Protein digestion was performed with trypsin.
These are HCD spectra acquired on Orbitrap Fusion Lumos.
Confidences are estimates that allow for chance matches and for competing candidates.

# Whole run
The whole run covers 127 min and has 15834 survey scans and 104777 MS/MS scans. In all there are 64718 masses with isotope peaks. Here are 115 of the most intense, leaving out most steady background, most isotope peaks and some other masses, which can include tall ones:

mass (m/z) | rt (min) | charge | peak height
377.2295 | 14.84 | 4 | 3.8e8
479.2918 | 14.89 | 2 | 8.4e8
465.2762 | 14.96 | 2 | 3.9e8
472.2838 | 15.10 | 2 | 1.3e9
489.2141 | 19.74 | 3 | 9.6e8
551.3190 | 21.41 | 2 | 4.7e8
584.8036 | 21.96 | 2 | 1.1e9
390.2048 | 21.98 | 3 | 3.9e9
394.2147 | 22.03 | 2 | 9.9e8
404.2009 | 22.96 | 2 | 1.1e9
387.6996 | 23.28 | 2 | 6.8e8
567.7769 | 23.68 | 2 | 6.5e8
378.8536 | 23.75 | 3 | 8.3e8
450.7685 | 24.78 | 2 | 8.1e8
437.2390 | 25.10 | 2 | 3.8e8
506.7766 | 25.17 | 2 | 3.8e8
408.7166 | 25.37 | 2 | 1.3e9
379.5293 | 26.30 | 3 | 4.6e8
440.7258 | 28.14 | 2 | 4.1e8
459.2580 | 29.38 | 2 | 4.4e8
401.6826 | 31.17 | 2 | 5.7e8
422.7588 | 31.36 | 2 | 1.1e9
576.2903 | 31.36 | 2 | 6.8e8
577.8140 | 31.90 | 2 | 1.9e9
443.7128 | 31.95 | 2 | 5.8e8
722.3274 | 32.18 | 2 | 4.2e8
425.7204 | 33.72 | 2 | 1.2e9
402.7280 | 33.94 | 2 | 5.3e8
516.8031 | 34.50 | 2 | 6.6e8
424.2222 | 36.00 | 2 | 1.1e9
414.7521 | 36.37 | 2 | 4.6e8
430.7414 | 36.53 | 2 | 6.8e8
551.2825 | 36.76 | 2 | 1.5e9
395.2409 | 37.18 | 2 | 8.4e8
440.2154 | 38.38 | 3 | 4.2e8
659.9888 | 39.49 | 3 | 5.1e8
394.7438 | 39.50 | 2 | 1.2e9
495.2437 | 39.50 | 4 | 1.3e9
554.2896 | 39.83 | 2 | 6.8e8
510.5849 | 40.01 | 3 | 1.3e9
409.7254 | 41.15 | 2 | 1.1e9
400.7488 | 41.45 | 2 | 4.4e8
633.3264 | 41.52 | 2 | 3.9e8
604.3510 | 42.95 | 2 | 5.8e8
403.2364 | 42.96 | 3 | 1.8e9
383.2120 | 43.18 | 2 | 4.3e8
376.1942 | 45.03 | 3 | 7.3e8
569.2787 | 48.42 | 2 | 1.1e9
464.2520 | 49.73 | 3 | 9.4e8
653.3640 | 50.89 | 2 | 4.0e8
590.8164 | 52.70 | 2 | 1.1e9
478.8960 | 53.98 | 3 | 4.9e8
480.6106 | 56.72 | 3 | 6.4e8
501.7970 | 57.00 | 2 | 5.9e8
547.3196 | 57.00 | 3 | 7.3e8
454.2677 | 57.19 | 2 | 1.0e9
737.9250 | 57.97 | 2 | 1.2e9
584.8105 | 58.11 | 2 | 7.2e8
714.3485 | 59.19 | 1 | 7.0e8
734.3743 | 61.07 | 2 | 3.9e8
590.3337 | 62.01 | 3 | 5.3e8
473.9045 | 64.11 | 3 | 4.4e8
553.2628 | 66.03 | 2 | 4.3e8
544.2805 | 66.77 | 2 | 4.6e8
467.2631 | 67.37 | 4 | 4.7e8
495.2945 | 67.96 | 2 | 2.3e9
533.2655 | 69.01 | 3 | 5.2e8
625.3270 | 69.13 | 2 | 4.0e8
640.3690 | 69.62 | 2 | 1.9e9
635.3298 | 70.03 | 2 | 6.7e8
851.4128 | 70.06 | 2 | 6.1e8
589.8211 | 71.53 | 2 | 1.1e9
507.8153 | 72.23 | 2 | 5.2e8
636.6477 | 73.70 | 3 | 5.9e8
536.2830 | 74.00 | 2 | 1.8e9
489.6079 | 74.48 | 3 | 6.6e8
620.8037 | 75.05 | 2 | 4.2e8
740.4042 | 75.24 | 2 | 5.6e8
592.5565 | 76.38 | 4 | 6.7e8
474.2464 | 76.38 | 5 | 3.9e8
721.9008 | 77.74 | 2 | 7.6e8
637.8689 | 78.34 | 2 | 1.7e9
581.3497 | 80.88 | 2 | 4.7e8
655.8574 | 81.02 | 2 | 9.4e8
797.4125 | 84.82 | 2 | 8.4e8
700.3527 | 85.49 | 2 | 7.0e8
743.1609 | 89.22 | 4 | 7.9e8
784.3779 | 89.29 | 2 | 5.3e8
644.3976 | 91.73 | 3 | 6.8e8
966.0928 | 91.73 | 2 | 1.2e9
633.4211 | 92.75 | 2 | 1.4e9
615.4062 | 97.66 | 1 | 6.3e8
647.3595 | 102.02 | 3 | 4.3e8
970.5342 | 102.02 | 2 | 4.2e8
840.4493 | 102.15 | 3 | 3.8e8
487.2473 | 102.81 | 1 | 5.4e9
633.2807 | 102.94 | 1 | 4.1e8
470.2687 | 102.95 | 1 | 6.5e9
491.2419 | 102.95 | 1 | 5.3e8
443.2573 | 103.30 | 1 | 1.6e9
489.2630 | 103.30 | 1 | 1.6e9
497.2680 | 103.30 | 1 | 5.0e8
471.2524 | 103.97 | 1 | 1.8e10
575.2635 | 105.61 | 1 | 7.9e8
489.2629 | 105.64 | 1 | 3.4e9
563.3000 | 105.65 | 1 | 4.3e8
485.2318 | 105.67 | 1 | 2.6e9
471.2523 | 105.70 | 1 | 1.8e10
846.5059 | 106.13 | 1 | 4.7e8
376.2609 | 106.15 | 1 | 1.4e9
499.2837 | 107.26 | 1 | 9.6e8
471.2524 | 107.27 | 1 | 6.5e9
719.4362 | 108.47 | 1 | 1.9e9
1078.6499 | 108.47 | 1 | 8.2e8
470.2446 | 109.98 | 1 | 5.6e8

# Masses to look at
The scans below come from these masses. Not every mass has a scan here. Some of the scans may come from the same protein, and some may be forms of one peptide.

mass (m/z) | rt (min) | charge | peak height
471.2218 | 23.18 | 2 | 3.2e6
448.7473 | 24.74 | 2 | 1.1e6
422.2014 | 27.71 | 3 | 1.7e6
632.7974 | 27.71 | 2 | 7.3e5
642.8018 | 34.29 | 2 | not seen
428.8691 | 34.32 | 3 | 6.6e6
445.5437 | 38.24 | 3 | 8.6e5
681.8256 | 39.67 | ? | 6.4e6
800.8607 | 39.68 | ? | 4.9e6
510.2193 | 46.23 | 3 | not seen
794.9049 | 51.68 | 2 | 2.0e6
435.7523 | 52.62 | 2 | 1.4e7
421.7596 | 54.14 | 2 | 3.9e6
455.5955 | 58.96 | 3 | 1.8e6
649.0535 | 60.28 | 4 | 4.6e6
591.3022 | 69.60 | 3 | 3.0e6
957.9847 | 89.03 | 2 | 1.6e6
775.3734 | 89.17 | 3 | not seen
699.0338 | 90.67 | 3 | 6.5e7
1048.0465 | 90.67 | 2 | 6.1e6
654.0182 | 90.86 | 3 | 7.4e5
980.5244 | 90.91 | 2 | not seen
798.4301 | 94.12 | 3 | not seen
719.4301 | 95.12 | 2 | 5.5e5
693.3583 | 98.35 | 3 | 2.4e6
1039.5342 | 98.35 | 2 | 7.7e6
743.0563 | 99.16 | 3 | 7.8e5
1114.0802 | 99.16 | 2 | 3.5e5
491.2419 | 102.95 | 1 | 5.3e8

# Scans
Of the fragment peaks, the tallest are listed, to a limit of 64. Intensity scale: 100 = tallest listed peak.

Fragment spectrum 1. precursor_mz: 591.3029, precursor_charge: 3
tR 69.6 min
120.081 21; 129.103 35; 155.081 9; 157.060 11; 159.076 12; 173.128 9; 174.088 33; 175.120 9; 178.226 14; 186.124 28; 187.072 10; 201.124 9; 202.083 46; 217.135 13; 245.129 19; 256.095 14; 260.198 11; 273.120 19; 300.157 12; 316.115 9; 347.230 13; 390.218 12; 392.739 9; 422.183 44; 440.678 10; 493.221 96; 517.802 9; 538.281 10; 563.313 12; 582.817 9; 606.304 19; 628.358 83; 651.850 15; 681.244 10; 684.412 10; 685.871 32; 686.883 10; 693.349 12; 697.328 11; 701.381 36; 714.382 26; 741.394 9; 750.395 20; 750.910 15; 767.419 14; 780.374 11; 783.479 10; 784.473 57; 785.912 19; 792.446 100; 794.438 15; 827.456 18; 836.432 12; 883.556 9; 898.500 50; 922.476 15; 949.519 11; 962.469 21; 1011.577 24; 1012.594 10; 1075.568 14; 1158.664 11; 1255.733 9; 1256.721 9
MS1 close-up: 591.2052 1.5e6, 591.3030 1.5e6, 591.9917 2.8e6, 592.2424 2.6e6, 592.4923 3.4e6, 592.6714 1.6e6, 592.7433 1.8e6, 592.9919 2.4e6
Assigned peaks: 260.20 [y2 +KL], 347.23 [y3 +S], 714.38 [y6 +HTE], 827.46 [y7 +I], 898.50 [y8 +A], 1011.58 [y9 +I], 1158.66 [y10 +F], 628.36 [y11²⁺ +P], 685.87 [y12²⁺ +D], 750.40 [y13²⁺ +E], 785.91 [y14²⁺ +A], 202.08 [b2 +NS], 273.12 [b3 +A], 741.39 [y13-H2O²⁺], 256.10 [b3-NH3], 174.09 [a2], 245.13 [a3], 316.12 [int. AED], 120.08 [Imm-F]
Proposed sequence: NSAEDPFIAIHTESKL
Posterior probability: 0.99

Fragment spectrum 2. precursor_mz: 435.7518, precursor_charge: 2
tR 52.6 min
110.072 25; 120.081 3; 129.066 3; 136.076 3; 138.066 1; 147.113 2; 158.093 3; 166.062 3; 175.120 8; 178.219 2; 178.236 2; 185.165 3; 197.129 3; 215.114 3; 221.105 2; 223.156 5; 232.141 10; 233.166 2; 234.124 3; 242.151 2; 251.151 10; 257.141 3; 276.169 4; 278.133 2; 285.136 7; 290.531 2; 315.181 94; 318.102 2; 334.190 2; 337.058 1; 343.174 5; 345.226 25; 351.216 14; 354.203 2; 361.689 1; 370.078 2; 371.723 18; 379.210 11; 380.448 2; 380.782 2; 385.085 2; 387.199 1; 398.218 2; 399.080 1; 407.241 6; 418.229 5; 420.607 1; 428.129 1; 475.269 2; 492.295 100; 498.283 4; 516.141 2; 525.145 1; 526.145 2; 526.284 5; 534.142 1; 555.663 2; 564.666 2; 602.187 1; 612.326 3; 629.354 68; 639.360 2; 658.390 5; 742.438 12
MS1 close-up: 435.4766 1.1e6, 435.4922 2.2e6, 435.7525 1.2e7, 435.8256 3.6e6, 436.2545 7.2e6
Assigned peaks: 175.12 [y1 +R], 232.14 [y2 +G], 345.23 [y3 +L], 492.30 [y4 +F], 629.35 [y5 +H], 315.18 [y5²⁺], 742.44 [y6 +L], 371.72 [y6²⁺], 407.24 [y7²⁺ +A], 129.07 [b2 +GA], 242.15 [b3 +L], 379.21 [b4 +H], 526.28 [b5 +F], 639.36 [b6 +L], 158.09 [y1-NH3], 215.11 [y2-NH3], 475.27 [y4-NH3], 612.33 [y5-NH3], 351.22 [a4], 498.28 [a5], 223.16 [int. LH-CO], 251.15 [int. LH], 257.14 [int. HF-CO], 285.14 [int. HF], 398.22 [int. LHF], 110.07 [Imm-H], 120.08 [Imm-F]
Proposed sequence: GALHFLGR
Posterior probability: 0.99

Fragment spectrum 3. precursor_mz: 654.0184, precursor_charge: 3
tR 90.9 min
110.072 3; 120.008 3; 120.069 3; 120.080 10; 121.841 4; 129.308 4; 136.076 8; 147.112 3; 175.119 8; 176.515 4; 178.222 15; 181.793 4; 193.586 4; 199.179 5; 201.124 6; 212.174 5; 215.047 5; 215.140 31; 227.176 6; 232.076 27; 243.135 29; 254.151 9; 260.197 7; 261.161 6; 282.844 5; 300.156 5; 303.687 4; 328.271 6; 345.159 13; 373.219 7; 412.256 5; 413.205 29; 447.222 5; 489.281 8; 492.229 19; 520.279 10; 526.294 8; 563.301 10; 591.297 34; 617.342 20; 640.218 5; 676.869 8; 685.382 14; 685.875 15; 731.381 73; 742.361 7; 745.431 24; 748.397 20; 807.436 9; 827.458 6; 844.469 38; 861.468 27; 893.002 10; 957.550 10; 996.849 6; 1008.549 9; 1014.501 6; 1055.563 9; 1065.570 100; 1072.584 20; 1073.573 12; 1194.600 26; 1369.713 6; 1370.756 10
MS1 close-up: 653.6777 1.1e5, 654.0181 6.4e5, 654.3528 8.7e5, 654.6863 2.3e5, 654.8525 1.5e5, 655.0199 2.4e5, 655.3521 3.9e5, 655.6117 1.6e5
Assigned peaks: 175.12 [y1 +R], 489.28 [y4 +NSL], 617.34 [y5 +Q], 731.38 [y6 +N], 844.47 [y7 +L], 957.55 [y8 +L], 1072.58 [y9 +D], 685.38 [y12²⁺ +PSI], 232.08 [b2 +AC(cam)], 345.16 [b3 +L], 492.23 [b4 +F], 591.30 [b5 +V], 1055.56 [y9-NH3], 676.87 [y12-NH3²⁺], 563.30 [a5], 413.21 [int. PSID], 120.08 [Imm-F]
Proposed sequence: AC(cam)LFVPSIDLLNQNSLR
Posterior probability: 0.99

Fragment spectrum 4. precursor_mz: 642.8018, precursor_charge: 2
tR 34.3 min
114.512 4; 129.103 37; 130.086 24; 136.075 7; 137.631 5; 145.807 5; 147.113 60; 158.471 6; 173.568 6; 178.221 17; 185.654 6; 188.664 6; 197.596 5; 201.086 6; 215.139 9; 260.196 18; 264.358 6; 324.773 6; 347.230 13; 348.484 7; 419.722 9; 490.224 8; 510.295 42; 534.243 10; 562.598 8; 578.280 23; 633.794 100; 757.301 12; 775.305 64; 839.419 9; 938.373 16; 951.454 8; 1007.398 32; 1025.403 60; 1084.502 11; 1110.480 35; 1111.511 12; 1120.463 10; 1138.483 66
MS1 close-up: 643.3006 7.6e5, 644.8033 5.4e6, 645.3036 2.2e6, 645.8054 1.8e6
Assigned peaks: 147.11 [y1 +K], 260.20 [y2 +L], 347.23 [y3 +S], 510.30 [y4 +Y], 419.72 [y7²⁺ +RGD], 1084.50 [y9 +MD], 578.28 [y10²⁺ +A], 201.09 [b2 +EA], 775.31 [b7], 938.37 [b8 +Y], 1025.40 [b9 +S], 1138.48 [b10 +L], 129.10 [y1-H2O], 130.09 [y1-NH3], 534.24 [y9-NH3²⁺], 757.30 [b7-H2O], 1007.40 [b9-H2O], 1120.46 [b10-H2O], 633.79 [precursor-H2O²⁺], 136.08 [Imm-Y]
Proposed sequence: EAMDRGDYSLK
Posterior probability: 0.99

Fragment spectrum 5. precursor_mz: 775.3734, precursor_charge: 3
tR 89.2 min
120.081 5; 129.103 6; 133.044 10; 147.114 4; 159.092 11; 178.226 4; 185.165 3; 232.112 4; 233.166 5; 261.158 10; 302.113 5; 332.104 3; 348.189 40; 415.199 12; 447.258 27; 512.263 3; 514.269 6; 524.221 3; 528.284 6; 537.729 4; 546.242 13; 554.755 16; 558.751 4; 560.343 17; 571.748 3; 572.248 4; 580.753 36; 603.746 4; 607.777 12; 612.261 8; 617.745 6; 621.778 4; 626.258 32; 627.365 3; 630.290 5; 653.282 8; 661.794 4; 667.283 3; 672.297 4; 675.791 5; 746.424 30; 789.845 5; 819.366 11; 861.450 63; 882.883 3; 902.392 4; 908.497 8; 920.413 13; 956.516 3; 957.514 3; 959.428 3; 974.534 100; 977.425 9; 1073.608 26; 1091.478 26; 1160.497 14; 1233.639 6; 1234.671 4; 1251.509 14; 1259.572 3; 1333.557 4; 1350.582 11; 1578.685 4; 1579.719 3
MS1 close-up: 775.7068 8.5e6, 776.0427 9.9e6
Assigned peaks: 147.11 [y1 +K], 348.19 [y3 +SN], 447.26 [y4 +V], 560.34 [y5 +L], 746.42 [y6 +W], 861.45 [y7 +D], 974.53 [y8 +I], 1073.61 [y9 +V], 1233.64 [y10 +C(cam)], 261.16 [b2 +IF], 512.26 [b4 +NH], 672.30 [b5 +C(cam)], 819.37 [b6 +F], 920.41 [b7 +T], 977.43 [b8 +G], 1091.48 [b9 +N], 546.24 [b9²⁺], 1251.51 [b10 +C(cam)], 626.26 [b10²⁺], 1350.58 [b11 +V], 675.79 [b11²⁺], 1578.69 [b13 +ID], 789.85 [b13²⁺], 882.88 [b14²⁺ +W], 129.10 [y1-H2O], 956.52 [y8-H2O], 957.51 [y8-NH3], 959.43 [b8-H2O], 537.73 [b9-NH3²⁺], 617.75 [b10-NH3²⁺], 1333.56 [b11-NH3], 667.28 [b11-NH3²⁺], 233.17 [a2], 302.11 [int. DW], 332.10 [int. GNC(cam)], 415.20 [int. IDW], 514.27 [int. VIDW], 528.28 [int. IDWL], 120.08 [Imm-F], 133.04 [Imm-C(cam)], 159.09 [Imm-W]
Proposed sequence: IFNHC(cam)FTGNC(cam)VIDWLVSNK
Posterior probability: 0.99

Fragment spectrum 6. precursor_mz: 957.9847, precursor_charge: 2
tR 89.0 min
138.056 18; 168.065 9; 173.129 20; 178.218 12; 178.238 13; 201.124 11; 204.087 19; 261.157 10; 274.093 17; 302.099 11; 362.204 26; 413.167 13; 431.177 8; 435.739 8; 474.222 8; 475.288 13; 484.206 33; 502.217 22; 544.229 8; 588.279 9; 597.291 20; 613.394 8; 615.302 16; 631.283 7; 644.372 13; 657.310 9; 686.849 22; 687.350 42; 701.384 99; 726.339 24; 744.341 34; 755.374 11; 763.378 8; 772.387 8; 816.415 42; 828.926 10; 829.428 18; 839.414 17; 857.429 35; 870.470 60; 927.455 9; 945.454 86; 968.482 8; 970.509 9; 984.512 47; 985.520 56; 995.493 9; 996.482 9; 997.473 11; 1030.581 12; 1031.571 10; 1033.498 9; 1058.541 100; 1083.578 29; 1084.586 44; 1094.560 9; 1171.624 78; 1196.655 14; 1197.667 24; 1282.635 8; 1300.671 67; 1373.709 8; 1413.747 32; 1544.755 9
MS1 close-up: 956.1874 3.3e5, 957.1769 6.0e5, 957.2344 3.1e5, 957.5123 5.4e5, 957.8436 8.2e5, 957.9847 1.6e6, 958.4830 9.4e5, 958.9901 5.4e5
Assigned peaks: 261.16 [y2 +NK], 362.20 [y3 +T], 475.29 [y4 +L], 701.38 [y6 +PE], 816.42 [y7 +D], 945.45 [y8 +E], 1058.54 [y9 +I], 1171.62 [y10 +L], 1300.67 [y11 +E], 1413.75 [y12 +L], 201.12 [b2 +SL], 431.18 [b4 +DD], 502.22 [b5 +A], 615.30 [b6 +L], 744.34 [b7 +E], 857.43 [b8 +L], 970.51 [b9 +I], 927.46 [y8-H2O], 413.17 [b4-H2O], 484.21 [b5-H2O], 597.29 [b6-H2O], 726.34 [b7-H2O], 839.41 [b8-H2O], 173.13 [a2], 474.22 [a5], 829.43 [a8], 302.10 [int. DDA]
Proposed sequence: SLDDALELIEDPELTNK
Posterior probability: 0.99
Probable co-eluting peptide: FGSPAQSQTQLNLSTLLVNPEGPTLTR, 3+, precursor 957.18. Ions: 588.28 [b6], 644.37 [y6], 870.47 [y8], 984.51 [y9], 1083.58 [y10]

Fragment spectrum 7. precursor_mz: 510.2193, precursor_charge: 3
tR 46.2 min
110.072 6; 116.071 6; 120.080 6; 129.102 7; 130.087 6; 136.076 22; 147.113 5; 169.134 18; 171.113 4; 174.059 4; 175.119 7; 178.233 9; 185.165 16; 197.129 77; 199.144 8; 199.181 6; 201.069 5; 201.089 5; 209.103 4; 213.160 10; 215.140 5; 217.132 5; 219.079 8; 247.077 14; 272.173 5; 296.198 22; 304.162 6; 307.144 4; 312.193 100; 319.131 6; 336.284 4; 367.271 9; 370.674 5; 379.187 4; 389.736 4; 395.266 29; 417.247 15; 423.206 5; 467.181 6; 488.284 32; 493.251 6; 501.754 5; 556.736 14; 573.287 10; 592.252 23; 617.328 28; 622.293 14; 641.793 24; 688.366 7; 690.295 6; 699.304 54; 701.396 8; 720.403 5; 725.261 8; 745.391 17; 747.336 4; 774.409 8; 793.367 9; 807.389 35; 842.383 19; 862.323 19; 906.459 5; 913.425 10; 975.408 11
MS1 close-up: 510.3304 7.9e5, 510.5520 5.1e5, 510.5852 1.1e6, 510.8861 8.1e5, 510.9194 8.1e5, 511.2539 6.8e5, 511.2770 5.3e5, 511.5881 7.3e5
Assigned peaks: 147.11 [y1 +K], 307.14 [y2 +C(cam)], 467.18 [y3 +C(cam)], 725.26 [y5 +EE], 862.32 [y6 +H], 975.41 [y7 +I], 556.74 [y8²⁺ +H], 592.25 [y9²⁺ +A], 641.79 [y10²⁺ +V], 699.30 [y11²⁺ +D], 247.08 [b2 +MD], 129.10 [y1-H2O], 130.09 [y1-NH3], 690.30 [y11-H2O²⁺], 219.08 [a2], 110.07 [Imm-H]
Proposed sequence: MDVAHIHEEC(cam)C(cam)K
Posterior probability: 0.99

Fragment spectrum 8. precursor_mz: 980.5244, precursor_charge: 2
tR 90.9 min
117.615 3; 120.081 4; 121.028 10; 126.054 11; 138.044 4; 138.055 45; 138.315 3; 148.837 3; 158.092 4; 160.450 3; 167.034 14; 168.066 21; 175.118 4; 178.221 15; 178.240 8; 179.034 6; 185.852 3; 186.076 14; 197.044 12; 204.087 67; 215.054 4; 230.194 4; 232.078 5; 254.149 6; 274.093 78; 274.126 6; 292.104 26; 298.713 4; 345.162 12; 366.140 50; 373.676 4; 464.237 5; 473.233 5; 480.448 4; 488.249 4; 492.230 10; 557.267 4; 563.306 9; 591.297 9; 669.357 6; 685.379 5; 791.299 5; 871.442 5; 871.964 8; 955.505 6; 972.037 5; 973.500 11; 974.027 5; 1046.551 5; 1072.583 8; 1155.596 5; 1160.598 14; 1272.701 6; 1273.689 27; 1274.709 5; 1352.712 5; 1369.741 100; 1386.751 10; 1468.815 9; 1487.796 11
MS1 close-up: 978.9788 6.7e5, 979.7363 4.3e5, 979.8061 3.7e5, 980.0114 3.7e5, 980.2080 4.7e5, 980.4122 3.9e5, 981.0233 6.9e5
Same neutral mass as scan 3, at another charge and at about the same time. The peaks in common include that scan's b2, b3, b4, b5, y1, y9 and y12²⁺.
Assigned peaks: 175.12 [y1 +R], 1072.58 [y9], 1272.70 [y11 +SI], 1369.74 [y12 +P], 685.38 [y12²⁺], 1468.82 [y13 +V], 232.08 [b2 +AC(cam)], 345.16 [b3 +L], 492.23 [b4 +F], 591.30 [b5 +V], 158.09 [y1-NH3], 1352.71 [y12-NH3], 464.24 [a4], 563.31 [a5], 120.08 [Imm-F]
Proposed sequence: AC(cam)LFVPSIDLLNQNSLR
Posterior probability: 0.90

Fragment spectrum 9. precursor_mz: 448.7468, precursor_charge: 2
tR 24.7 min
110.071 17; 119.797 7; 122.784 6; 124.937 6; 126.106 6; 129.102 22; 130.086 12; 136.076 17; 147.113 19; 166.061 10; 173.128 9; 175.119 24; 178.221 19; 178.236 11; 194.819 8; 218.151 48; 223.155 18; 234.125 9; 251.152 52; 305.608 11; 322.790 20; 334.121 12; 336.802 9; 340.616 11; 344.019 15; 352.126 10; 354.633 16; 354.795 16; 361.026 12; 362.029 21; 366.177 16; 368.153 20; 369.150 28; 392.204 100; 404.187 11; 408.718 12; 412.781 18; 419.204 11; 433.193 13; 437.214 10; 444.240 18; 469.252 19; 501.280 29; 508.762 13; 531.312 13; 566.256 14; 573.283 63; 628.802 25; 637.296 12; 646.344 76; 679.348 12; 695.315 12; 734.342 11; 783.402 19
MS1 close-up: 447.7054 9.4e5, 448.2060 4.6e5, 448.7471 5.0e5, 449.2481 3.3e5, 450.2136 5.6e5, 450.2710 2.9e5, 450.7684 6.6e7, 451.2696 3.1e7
Assigned peaks: 147.11 [y1 +K], 218.15 [y2 +A], 531.31 [y5 +ALE], 646.34 [y6 +D], 783.40 [y7 +H], 392.20 [y7²⁺], 251.15 [b2 +LH], 366.18 [b3 +D], 437.21 [b4 +A], 679.35 [b6 +LE], 129.10 [y1-H2O], 130.09 [y1-NH3], 419.20 [b4-H2O], 223.16 [a2], 110.07 [Imm-H]
Proposed sequence: LHDALEAK
Posterior probability: 0.99

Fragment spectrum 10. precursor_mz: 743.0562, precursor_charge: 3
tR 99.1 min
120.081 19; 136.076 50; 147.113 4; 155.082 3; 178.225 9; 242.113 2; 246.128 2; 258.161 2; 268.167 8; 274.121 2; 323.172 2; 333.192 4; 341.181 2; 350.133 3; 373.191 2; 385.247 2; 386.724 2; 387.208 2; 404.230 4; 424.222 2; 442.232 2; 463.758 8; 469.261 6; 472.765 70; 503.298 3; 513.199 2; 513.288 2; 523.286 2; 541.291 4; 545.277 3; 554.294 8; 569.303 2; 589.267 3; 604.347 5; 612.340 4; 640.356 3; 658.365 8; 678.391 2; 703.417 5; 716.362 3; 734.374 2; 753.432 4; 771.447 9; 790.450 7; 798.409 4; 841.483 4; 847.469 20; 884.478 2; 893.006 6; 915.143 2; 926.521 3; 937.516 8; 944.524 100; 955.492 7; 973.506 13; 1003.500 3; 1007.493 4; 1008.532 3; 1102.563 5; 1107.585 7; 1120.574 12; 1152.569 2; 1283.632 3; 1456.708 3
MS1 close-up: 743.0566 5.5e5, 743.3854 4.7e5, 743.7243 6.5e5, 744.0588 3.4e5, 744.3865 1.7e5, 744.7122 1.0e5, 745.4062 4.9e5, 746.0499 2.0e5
Assigned peaks: 147.11 [y1 +K], 333.19 [y2 +W], 404.23 [y3 +A], 503.30 [y4 +V], 604.35 [y5 +T], 703.42 [y6 +V], 790.45 [y7 +S], 847.47 [y8 +G], 944.52 [y9 +P], 472.77 [y9²⁺], 1107.59 [y10 +Y], 554.29 [y10²⁺], 1456.71 [y13 +SDF], 385.25 [b4], 545.28 [b5 +C(cam)], 658.37 [b6 +L], 771.45 [b7 +I], 973.51 [b9 +SD], 1120.57 [b10 +F], 1283.63 [b11 +Y], 387.21 [y3-NH3], 386.72 [y7-H2O²⁺], 926.52 [y9-H2O], 463.76 [y9-H2O²⁺], 155.08 [b2-H2O], 268.17 [b3-H2O], 640.36 [b6-H2O], 753.43 [b7-H2O], 955.49 [b9-H2O], 1102.56 [b10-H2O], 242.11 [int. PGS], 246.13 [int. C(cam)L-CO], 274.12 [int. C(cam)L], 341.18 [int. PGSV], 350.13 [int. SDF], 373.19 [int. LVC(cam)], 442.23 [int. PGSVT], 513.20 [int. SDFY], 120.08 [Imm-F], 136.08 [Imm-Y]
Proposed sequence: ATLVC(cam)LISDFYPGSVTVAWK
Posterior probability: 0.99

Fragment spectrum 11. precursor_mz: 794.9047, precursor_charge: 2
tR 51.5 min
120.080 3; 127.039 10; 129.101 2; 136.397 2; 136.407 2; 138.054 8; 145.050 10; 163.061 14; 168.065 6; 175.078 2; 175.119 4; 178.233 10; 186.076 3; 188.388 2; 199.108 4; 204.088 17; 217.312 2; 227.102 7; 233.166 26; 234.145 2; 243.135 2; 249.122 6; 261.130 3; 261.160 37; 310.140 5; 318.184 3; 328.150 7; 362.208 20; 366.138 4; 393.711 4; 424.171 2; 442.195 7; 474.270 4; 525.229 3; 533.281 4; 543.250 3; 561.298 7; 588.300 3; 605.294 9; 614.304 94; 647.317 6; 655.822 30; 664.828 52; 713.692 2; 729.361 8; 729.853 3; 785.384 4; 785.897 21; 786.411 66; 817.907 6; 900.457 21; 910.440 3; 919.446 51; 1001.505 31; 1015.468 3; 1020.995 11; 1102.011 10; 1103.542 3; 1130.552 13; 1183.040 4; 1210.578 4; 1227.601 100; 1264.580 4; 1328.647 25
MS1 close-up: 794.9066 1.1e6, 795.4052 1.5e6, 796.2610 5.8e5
Assigned peaks: 175.12 [y1 +R], 474.27 [y4 +GLE], 561.30 [y5 +S], 786.41 [y7 +PQ], 393.71 [y7²⁺], 1001.51 [y9 +TN], 1130.55 [y10 +E], 1227.60 [y11 +P], 614.30 [y11²⁺], 1328.65 [y12 +T], 664.83 [y12²⁺], 261.16 [b2 +IF], 362.21 [b3 +T], 588.30 [b5 +PE], 900.46 [b8 +TNP], 1210.58 [y11-NH3], 605.29 [y11-H2O²⁺], 655.82 [y12-H2O²⁺], 729.36 [y13-H2O²⁺], 729.85 [y13-NH3²⁺], 785.38 [b7-H2O], 233.17 [a2], 785.90 [precursor-H2O²⁺], 199.11 [int. TP], 227.10 [int. PE], 243.14 [int. LE], 249.12 [int. FT], 310.14 [int. TPE-H2O], 328.15 [int. TPE], 442.20 [int. PETN], 120.08 [Imm-F]
Proposed sequence: IFTPETNPQSGLER
Posterior probability: 0.99

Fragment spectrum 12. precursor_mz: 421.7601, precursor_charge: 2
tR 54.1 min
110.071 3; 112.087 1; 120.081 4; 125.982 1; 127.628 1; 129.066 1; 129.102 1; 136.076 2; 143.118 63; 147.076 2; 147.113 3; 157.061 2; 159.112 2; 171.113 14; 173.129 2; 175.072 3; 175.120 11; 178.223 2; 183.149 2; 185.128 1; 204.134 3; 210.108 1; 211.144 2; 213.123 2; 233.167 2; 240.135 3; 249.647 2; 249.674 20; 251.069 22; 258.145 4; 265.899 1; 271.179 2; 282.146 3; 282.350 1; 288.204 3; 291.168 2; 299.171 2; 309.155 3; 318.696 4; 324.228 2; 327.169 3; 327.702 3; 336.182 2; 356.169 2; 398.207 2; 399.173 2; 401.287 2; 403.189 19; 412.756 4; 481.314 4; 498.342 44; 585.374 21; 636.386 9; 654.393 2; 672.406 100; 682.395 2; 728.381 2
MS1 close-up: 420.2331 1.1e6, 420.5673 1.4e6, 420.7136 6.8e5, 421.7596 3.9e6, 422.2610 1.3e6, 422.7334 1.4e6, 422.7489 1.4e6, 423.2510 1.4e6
Assigned peaks: 175.12 [y1 +R], 288.20 [y2 +L], 401.29 [y3 +L], 498.34 [y4 +P], 249.67 [y4²⁺], 585.37 [y5 +S], 672.41 [y6 +S], 171.11 [b2 +GL], 258.15 [b3 +S], 271.18 [y2-NH3], 481.31 [y4-NH3], 654.39 [y6-H2O], 327.70 [y6-H2O²⁺], 240.14 [b3-H2O], 327.17 [b4-H2O], 143.12 [a2], 412.76 [precursor-H2O²⁺], 147.08 [int. SS-CO], 157.06 [int. SS-H2O], 175.07 [int. SS], 183.15 [int. PL-CO], 211.14 [int. PL], 324.23 [int. PLL], 112.09 [Imm-R-NH3]
Proposed sequence: GLSSPLLR
Posterior probability: 0.99

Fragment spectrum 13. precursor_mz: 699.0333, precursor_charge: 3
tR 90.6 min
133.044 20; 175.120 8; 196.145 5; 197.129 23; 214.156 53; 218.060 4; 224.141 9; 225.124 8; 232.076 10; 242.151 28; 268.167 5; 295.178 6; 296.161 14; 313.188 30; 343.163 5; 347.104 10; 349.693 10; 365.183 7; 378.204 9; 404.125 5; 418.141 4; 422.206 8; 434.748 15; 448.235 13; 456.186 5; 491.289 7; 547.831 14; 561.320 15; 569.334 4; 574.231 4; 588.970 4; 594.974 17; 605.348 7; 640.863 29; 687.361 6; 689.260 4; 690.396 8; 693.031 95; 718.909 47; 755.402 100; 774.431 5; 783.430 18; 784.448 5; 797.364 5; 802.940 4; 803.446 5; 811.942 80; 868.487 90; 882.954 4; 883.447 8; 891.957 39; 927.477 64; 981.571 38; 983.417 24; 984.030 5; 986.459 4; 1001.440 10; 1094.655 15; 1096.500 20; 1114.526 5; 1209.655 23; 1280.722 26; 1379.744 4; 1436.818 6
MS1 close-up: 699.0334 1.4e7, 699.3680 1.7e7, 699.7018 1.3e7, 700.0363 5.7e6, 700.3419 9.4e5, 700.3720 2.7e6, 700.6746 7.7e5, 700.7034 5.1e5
Assigned peaks: 175.12 [y1 +R], 448.24 [y3 +C(cam)I], 561.32 [y4 +L], 349.69 [y5²⁺ +H], 755.40 [y6 +G], 378.20 [y6²⁺], 868.49 [y7 +I], 434.75 [y7²⁺], 981.57 [y8 +I], 491.29 [y8²⁺], 1094.66 [y9 +L], 547.83 [y9²⁺], 605.35 [y10²⁺ +D], 1280.72 [y11 +A], 640.86 [y11²⁺], 690.40 [y12²⁺ +V], 1436.82 [y13 +G], 718.91 [y13²⁺], 783.43 [y14²⁺ +E], 811.94 [y15²⁺ +G], 891.96 [y16²⁺ +C(cam)], 594.97 [y16³⁺], 927.48 [y17²⁺ +A], 242.15 [b2 +QL], 313.19 [b3 +A], 1001.44 [b10], 1114.53 [b11 +L], 774.43 [y14-H2O²⁺], 802.94 [y15-H2O²⁺], 882.95 [y16-H2O²⁺], 883.45 [y16-NH3²⁺], 224.14 [b2-H2O], 225.12 [b2-NH3], 295.18 [b3-H2O], 296.16 [b3-NH3], 797.36 [b8-H2O], 214.16 [a2], 693.03 [precursor-H2O³⁺], 218.06 [int. C(cam)G], 232.08 [int. AC(cam)], 343.16 [int. GEGV], 347.10 [int. C(cam)GE], 404.13 [int. C(cam)GEG], 418.14 [int. AC(cam)GE], 133.04 [Imm-C(cam)], 803.45 [y15-H2O²⁺ 13C]
Proposed sequence: QLAC(cam)GEGVADLIIGHLC(cam)IR
Posterior probability: 0.99

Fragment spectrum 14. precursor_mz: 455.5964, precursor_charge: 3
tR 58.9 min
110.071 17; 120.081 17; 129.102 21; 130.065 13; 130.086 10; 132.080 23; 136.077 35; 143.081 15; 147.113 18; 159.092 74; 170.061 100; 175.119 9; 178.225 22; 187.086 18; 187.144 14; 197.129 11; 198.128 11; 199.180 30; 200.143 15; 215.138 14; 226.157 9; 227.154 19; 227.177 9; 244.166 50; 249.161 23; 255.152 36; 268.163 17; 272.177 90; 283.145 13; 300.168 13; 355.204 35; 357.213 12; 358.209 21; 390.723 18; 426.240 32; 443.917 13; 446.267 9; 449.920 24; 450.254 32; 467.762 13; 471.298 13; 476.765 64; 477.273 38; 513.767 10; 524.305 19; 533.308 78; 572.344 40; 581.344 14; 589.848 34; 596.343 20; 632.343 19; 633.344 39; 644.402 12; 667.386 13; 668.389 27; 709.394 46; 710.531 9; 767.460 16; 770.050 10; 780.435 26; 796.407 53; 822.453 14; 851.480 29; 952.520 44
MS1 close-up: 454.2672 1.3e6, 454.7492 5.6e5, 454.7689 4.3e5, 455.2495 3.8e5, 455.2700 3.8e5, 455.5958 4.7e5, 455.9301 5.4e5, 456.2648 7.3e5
Assigned peaks: 147.11 [y1 +K], 244.17 [y2 +P], 358.21 [y3 +N], 471.30 [y4 +I], 572.34 [y5 +T], 709.39 [y6 +H], 355.20 [y6²⁺], 780.44 [y7 +A], 390.72 [y7²⁺], 851.48 [y8 +A], 426.24 [y8²⁺], 952.52 [y9 +T], 476.77 [y9²⁺], 533.31 [y10²⁺ +L], 589.85 [y11²⁺ +I], 300.17 [b2 +WI], 129.10 [y1-H2O], 130.09 [y1-NH3], 226.16 [y2-H2O], 467.76 [y9-H2O²⁺], 524.31 [y10-H2O²⁺], 581.34 [y11-NH3²⁺], 272.18 [a2], 449.92 [precursor-NH3³⁺], 143.08 [int. AA], 187.14 [int. LT-CO], 197.13 [int. LT-H2O], 199.18 [int. IL-CO], 215.14 [int. LT], 227.18 [int. IL], 357.21 [int. LTAA], 110.07 [Imm-H], 159.09 [Imm-W], 450.25 [precursor-NH3³⁺ 13C]
Proposed sequence: WILTAAHTINPK
Posterior probability: 0.99

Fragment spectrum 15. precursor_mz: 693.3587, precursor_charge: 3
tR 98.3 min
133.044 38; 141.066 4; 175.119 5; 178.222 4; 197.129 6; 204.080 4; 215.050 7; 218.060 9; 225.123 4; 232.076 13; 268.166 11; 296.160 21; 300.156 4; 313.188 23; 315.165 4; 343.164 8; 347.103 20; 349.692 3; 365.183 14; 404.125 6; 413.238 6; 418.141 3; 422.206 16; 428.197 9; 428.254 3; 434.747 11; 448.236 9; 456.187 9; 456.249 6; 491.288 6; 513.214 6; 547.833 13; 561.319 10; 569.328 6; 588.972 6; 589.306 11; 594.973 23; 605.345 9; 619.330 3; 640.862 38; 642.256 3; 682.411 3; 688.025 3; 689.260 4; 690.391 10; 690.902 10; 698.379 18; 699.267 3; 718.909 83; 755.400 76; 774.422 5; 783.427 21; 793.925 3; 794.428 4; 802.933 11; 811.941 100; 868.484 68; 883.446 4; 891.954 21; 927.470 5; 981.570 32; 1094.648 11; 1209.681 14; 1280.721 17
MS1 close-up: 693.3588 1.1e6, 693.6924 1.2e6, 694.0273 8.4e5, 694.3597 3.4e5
Against scan 13, this peptide measures about 17.02 Da lighter. The peaks in common include scan 13's y11²⁺, y12²⁺, y13²⁺, y14²⁺, y15²⁺, y16²⁺, y16³⁺ and y17²⁺. Shifted by that mass: that scan's b2 to 225.12, b3 to 296.16.
Assigned peaks: 175.12 [y1 +R], 448.24 [y3 +C(cam)I], 561.32 [y4 +L], 698.38 [y5 +H], 349.69 [y5²⁺], 755.40 [y6 +G], 868.48 [y7 +I], 434.75 [y7²⁺], 981.57 [y8 +I], 491.29 [y8²⁺], 1094.65 [y9 +L], 547.83 [y9²⁺], 1209.68 [y10 +D], 605.35 [y10²⁺], 1280.72 [y11 +A], 640.86 [y11²⁺], 690.39 [y12²⁺ +V], 718.91 [y13²⁺ +G], 783.43 [y14²⁺ +E], 811.94 [y15²⁺ +G], 891.95 [y16²⁺ +C(cam)], 594.97 [y16³⁺], 927.47 [y17²⁺ +A], 225.12 [b2 +(pyro)-QL], 296.16 [b3 +A], 456.19 [b4 +C(cam)], 513.21 [b5 +G], 642.26 [b6 +E], 774.42 [y14-H2O²⁺], 802.93 [y15-H2O²⁺], 883.45 [y16-NH3²⁺], 197.13 [a2], 268.17 [a3], 428.20 [a4], 204.08 [int. AC(cam)-CO], 218.06 [int. C(cam)G], 232.08 [int. AC(cam)], 300.16 [int. ADL], 343.16 [int. GEGV], 347.10 [int. C(cam)GE], 404.13 [int. C(cam)GEG], 413.24 [int. ADLI], 418.14 [int. AC(cam)GE], 133.04 [Imm-C(cam)]
Proposed sequence: (pyro)-QLAC(cam)GEGVADLIIGHLC(cam)IR
Posterior probability: 0.99

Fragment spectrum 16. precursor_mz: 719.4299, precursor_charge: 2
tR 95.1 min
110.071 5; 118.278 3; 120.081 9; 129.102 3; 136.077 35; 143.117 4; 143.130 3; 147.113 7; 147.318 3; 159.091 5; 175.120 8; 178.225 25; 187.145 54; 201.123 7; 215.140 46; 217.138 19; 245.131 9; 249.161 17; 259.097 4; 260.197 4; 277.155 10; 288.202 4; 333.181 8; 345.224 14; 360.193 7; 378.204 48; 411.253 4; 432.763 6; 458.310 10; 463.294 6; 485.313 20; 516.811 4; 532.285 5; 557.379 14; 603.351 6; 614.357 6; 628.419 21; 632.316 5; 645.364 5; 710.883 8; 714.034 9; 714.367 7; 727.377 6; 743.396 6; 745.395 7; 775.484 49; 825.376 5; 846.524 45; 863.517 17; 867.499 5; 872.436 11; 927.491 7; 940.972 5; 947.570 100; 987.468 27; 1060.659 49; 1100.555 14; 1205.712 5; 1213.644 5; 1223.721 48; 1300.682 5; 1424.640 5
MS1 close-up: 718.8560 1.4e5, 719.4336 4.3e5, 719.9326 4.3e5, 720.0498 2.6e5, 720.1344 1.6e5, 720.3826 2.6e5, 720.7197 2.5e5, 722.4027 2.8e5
Assigned peaks: 175.12 [y1 +R], 288.20 [y2 +I], 345.22 [y3 +G], 458.31 [y4 +I], 557.38 [y5 +V], 628.42 [y6 +A], 775.48 [y7 +F], 846.52 [y8 +A], 947.57 [y9 +T], 1060.66 [y10 +L], 1223.72 [y11 +Y], 215.14 [b2 +TL], 378.20 [b3 +Y], 1205.71 [y11-H2O], 603.35 [y11-H2O²⁺], 360.19 [b3-H2O], 645.36 [b6-H2O], 187.15 [a2], 249.16 [int. LY-CO], 277.16 [int. LY], 120.08 [Imm-F], 136.08 [Imm-Y]
Proposed sequence: TLYLTAFAVIGIR
Posterior probability: 0.99
Probable co-eluting peptide: MITSAAGIISLLDEEEPQLK, 3+, precursor 720.05. Ions: 147.11 [y1], 245.13 [b2], 260.20 [y2], 485.31 [y4], 614.36 [y5], 743.40 [y6], 745.40 [b8], 872.44 [y7], 987.47 [y8], 1100.56 [y9]

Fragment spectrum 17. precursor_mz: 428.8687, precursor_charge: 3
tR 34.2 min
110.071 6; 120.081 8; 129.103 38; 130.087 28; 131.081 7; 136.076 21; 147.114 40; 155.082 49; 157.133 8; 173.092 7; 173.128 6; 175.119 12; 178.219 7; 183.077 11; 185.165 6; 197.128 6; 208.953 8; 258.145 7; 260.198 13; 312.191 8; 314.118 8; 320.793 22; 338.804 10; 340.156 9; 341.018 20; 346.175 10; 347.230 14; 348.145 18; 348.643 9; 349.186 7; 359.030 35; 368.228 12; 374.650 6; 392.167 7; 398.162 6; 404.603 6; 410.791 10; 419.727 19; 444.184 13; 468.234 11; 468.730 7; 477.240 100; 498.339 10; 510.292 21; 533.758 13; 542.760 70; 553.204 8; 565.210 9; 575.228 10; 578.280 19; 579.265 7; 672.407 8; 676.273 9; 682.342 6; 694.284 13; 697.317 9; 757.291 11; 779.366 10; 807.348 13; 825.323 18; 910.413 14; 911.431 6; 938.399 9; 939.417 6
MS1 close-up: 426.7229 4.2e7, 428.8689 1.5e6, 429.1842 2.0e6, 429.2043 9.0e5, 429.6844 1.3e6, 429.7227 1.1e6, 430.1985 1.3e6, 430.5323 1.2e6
Same neutral mass as scan 4, in a different charge state and at about the same time. The peaks in common include scan 4's y1, y2, y3, y4, y7²⁺ and y10²⁺.
Assigned peaks: 147.11 [y1 +K], 260.20 [y2 +L], 347.23 [y3 +S], 510.29 [y4 +Y], 682.34 [y6 +GD], 419.73 [y7²⁺ +R], 477.24 [y8²⁺ +D], 542.76 [y9²⁺ +M], 578.28 [y10²⁺ +A], 129.10 [y1-H2O], 130.09 [y1-NH3], 468.23 [y8-H2O²⁺], 468.73 [y8-NH3²⁺], 533.76 [y9-H2O²⁺], 183.08 [b2-H2O], 314.12 [b3-H2O], 757.29 [b7-H2O], 173.09 [a2], 444.18 [int. DRGD], 136.08 [Imm-Y]
Proposed sequence: EAMDRGDYSLK
Posterior probability: 0.99

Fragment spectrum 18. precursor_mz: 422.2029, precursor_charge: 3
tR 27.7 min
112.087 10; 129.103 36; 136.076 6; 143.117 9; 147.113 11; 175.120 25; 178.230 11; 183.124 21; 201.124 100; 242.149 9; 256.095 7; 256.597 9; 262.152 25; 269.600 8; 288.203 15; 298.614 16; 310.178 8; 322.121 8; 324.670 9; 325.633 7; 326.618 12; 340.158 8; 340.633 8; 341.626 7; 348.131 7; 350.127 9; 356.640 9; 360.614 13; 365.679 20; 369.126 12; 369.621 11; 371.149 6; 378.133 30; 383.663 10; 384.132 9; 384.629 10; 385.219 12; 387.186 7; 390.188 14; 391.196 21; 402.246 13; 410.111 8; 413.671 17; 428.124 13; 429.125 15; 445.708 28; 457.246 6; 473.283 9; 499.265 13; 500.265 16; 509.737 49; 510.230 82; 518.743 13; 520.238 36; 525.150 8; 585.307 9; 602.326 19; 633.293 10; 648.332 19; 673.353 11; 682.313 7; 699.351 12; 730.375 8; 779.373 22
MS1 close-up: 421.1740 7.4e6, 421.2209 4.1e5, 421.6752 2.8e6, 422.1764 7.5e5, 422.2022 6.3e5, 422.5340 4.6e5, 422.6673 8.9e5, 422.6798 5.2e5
Assigned peaks: 175.12 [y1 +R], 262.15 [y2 +S], 391.20 [y3 +E], 520.24 [y4 +E], 648.33 [y5 +K], 324.67 [y5²⁺], 779.37 [y6 +M], 390.19 [y6²⁺], 518.74 [y8²⁺ +QE], 445.71 [y7-H2O²⁺], 509.74 [y8-H2O²⁺], 510.23 [y8-NH3²⁺], 201.12 [a2], 242.15 [int. LQ], 387.19 [int. KEE], 112.09 [Imm-R-NH3]
Proposed sequence: DLQEMKEESR
Posterior probability: 0.99

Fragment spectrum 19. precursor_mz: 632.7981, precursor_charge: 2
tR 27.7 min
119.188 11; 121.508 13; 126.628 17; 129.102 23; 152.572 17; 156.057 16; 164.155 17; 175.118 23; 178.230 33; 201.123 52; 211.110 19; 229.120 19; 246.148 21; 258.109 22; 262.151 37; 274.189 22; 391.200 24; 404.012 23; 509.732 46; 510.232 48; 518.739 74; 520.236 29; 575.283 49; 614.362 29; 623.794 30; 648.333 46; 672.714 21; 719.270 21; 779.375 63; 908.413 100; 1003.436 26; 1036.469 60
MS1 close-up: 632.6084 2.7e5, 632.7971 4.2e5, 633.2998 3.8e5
The same neutral mass as scan 18, in a different charge state and at about the same time. Recurring here: scan 18's y1, y2, y3, y4, y5, y6 and y8²⁺.
Assigned peaks: 175.12 [y1 +R], 262.15 [y2 +S], 391.20 [y3 +E], 520.24 [y4 +E], 648.33 [y5 +K], 779.38 [y6 +M], 908.41 [y7 +E], 1036.47 [y8 +Q], 518.74 [y8²⁺], 575.28 [y9²⁺ +L], 229.12 [b2 +DL], 1003.44 [b8], 509.73 [y8-H2O²⁺], 510.23 [y8-NH3²⁺], 211.11 [b2-H2O], 201.12 [a2], 623.79 [precursor-H2O²⁺], 258.11 [int. QE]
Proposed sequence: DLQEMKEESR
Posterior probability: 0.99

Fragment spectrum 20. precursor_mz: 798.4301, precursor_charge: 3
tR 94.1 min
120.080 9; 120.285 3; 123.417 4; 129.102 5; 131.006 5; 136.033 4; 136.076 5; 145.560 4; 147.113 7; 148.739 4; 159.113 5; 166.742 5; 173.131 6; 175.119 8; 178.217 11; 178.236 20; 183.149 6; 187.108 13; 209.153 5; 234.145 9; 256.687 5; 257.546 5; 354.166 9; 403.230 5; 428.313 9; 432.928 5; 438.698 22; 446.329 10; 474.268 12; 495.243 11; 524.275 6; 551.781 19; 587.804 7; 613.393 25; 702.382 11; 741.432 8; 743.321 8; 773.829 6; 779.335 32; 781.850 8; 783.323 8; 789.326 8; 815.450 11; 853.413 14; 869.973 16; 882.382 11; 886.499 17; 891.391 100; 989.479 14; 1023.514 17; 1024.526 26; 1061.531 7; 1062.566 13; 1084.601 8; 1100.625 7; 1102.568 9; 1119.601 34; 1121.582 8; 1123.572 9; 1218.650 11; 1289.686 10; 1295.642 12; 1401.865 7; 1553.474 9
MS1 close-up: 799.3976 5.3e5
Assigned peaks: 147.11 [y1 +K], 234.15 [y2 +S], 1062.57 [y9], 1119.60 [y10 +G], 1218.65 [y11 +V], 1289.69 [y12 +A], 779.34 [b7], 438.70 [b8²⁺ +P], 989.48 [b9 +L], 495.24 [b9²⁺], 1102.57 [b10 +L], 551.78 [b10²⁺], 129.10 [y1-H2O]
Proposed sequence: HPDSDLNPLLAVGNC(cam)TLNLLSK selected as M+2
Posterior probability: 0.90

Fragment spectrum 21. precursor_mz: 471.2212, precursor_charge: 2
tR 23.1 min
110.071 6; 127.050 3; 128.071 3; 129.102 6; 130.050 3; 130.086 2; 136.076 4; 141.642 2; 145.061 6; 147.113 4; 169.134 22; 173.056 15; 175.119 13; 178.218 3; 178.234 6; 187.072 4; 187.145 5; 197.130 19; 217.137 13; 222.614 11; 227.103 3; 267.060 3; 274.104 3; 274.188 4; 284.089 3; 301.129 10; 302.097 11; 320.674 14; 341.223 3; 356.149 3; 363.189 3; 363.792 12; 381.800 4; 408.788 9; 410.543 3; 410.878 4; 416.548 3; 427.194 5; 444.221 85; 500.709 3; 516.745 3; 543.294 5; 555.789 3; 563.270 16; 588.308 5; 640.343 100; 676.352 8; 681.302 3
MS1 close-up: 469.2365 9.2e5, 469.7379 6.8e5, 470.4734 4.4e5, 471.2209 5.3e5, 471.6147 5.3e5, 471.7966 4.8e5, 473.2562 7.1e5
Assigned peaks: 175.12 [y1 +R], 444.22 [y4 +PGD], 222.61 [y4²⁺], 543.29 [y5 +V], 640.34 [y6 +P], 320.67 [y6²⁺], 173.06 [b2 +DG], 302.10 [b3 +E], 427.19 [y4-NH3], 284.09 [b3-H2O], 145.06 [a2], 274.10 [a3], 169.13 [int. PV-CO], 187.07 [int. GE], 197.13 [int. PV], 227.10 [int. EP]
Proposed sequence: DGEPVPGDR
Posterior probability: 0.99

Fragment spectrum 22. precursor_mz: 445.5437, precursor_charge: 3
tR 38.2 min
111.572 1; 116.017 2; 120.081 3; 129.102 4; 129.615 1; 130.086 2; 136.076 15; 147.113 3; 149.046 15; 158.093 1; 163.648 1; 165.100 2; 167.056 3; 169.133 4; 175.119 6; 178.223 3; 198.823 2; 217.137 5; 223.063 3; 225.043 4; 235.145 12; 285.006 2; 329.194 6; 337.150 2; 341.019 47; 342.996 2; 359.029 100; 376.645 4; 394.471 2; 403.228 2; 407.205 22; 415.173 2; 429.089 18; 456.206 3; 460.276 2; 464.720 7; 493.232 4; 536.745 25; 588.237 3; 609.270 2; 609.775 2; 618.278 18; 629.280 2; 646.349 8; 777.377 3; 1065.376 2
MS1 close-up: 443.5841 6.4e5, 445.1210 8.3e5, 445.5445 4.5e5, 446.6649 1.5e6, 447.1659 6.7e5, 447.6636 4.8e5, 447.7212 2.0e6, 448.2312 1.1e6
Assigned peaks: 175.12 [y1 +R], 407.21 [y6²⁺], 464.72 [y7²⁺ +D], 493.23 [y8²⁺ +G], 536.75 [y9²⁺ +S], 618.28 [y10²⁺ +Y], 158.09 [y1-NH3], 456.21 [y7-NH3²⁺], 609.27 [y10-H2O²⁺], 235.15 [a2], 120.08 [Imm-F], 136.08 [Imm-Y], 609.78 [y10-H2O²⁺ 13C]
Proposed sequence: VYSGDGRDFYR
Posterior probability: 0.99

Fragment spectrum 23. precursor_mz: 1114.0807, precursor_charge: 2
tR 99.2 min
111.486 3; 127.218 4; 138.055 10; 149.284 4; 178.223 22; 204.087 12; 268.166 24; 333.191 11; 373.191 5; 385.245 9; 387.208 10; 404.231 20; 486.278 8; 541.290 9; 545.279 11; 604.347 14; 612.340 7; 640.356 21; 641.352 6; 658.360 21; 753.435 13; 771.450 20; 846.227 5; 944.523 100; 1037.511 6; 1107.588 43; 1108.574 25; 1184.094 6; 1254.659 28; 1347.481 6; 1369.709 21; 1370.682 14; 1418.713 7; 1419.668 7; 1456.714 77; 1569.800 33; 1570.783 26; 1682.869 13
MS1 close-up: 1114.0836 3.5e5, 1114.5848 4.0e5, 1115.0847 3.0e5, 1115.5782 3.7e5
Same neutral mass as scan 10, in a different charge state and at about the same time. The peaks in common include that scan's b6, b7, y2, y3, y5, y9, y10 and y13.
Assigned peaks: 333.19 [y2 +WK], 404.23 [y3 +A], 604.35 [y5 +TV], 944.52 [y9], 1107.59 [y10 +Y], 1254.66 [y11 +F], 1456.71 [y13 +SD], 1569.80 [y14 +I], 1682.87 [y15 +L], 385.25 [b4], 545.28 [b5 +C(cam)], 658.36 [b6 +L], 771.45 [b7 +I], 387.21 [y3-NH3], 486.28 [y4-NH3], 268.17 [b3-H2O], 640.36 [b6-H2O], 753.44 [b7-H2O], 373.19 [int. LVC(cam)]
Proposed sequence: ATLVC(cam)LISDFYPGSVTVAWK
Posterior probability: 0.99

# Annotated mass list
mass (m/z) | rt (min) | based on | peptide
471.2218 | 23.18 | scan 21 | DGEPVPGDR
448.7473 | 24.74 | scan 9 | LHDALEAK
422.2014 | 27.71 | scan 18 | DLQEMKEESR
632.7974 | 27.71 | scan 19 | DLQEMKEESR
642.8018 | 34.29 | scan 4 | EAMDRGDYSLK
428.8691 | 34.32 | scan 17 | EAMDRGDYSLK
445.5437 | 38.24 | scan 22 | VYSGDGRDFYR
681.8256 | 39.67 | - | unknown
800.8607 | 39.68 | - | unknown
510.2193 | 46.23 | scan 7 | MDVAHIHEEC(cam)C(cam)K
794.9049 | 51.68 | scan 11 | IFTPETNPQSGLER
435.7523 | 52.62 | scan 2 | GALHFLGR
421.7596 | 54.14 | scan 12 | GLSSPLLR
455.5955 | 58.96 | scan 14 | WILTAAHTINPK
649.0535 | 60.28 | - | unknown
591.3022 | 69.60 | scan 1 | NSAEDPFIAIHTESKL
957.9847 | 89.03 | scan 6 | SLDDALELIEDPELTNK
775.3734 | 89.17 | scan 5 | IFNHC(cam)FTGNC(cam)VIDWLVSNK
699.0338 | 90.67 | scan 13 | QLAC(cam)GEGVADLIIGHLC(cam)IR
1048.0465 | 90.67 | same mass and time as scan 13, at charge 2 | QLAC(cam)GEGVADLIIGHLC(cam)IR
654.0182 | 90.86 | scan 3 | AC(cam)LFVPSIDLLNQNSLR
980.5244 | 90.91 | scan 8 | AC(cam)LFVPSIDLLNQNSLR
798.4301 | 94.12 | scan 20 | HPDSDLNPLLAVGNC(cam)TLNLLSK selected as M+2
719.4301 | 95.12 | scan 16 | TLYLTAFAVIGIR
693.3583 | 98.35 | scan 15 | (pyro)-QLAC(cam)GEGVADLIIGHLC(cam)IR
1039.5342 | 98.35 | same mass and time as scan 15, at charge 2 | (pyro)-QLAC(cam)GEGVADLIIGHLC(cam)IR
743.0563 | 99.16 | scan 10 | ATLVC(cam)LISDFYPGSVTVAWK
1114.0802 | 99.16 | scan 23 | ATLVC(cam)LISDFYPGSVTVAWK
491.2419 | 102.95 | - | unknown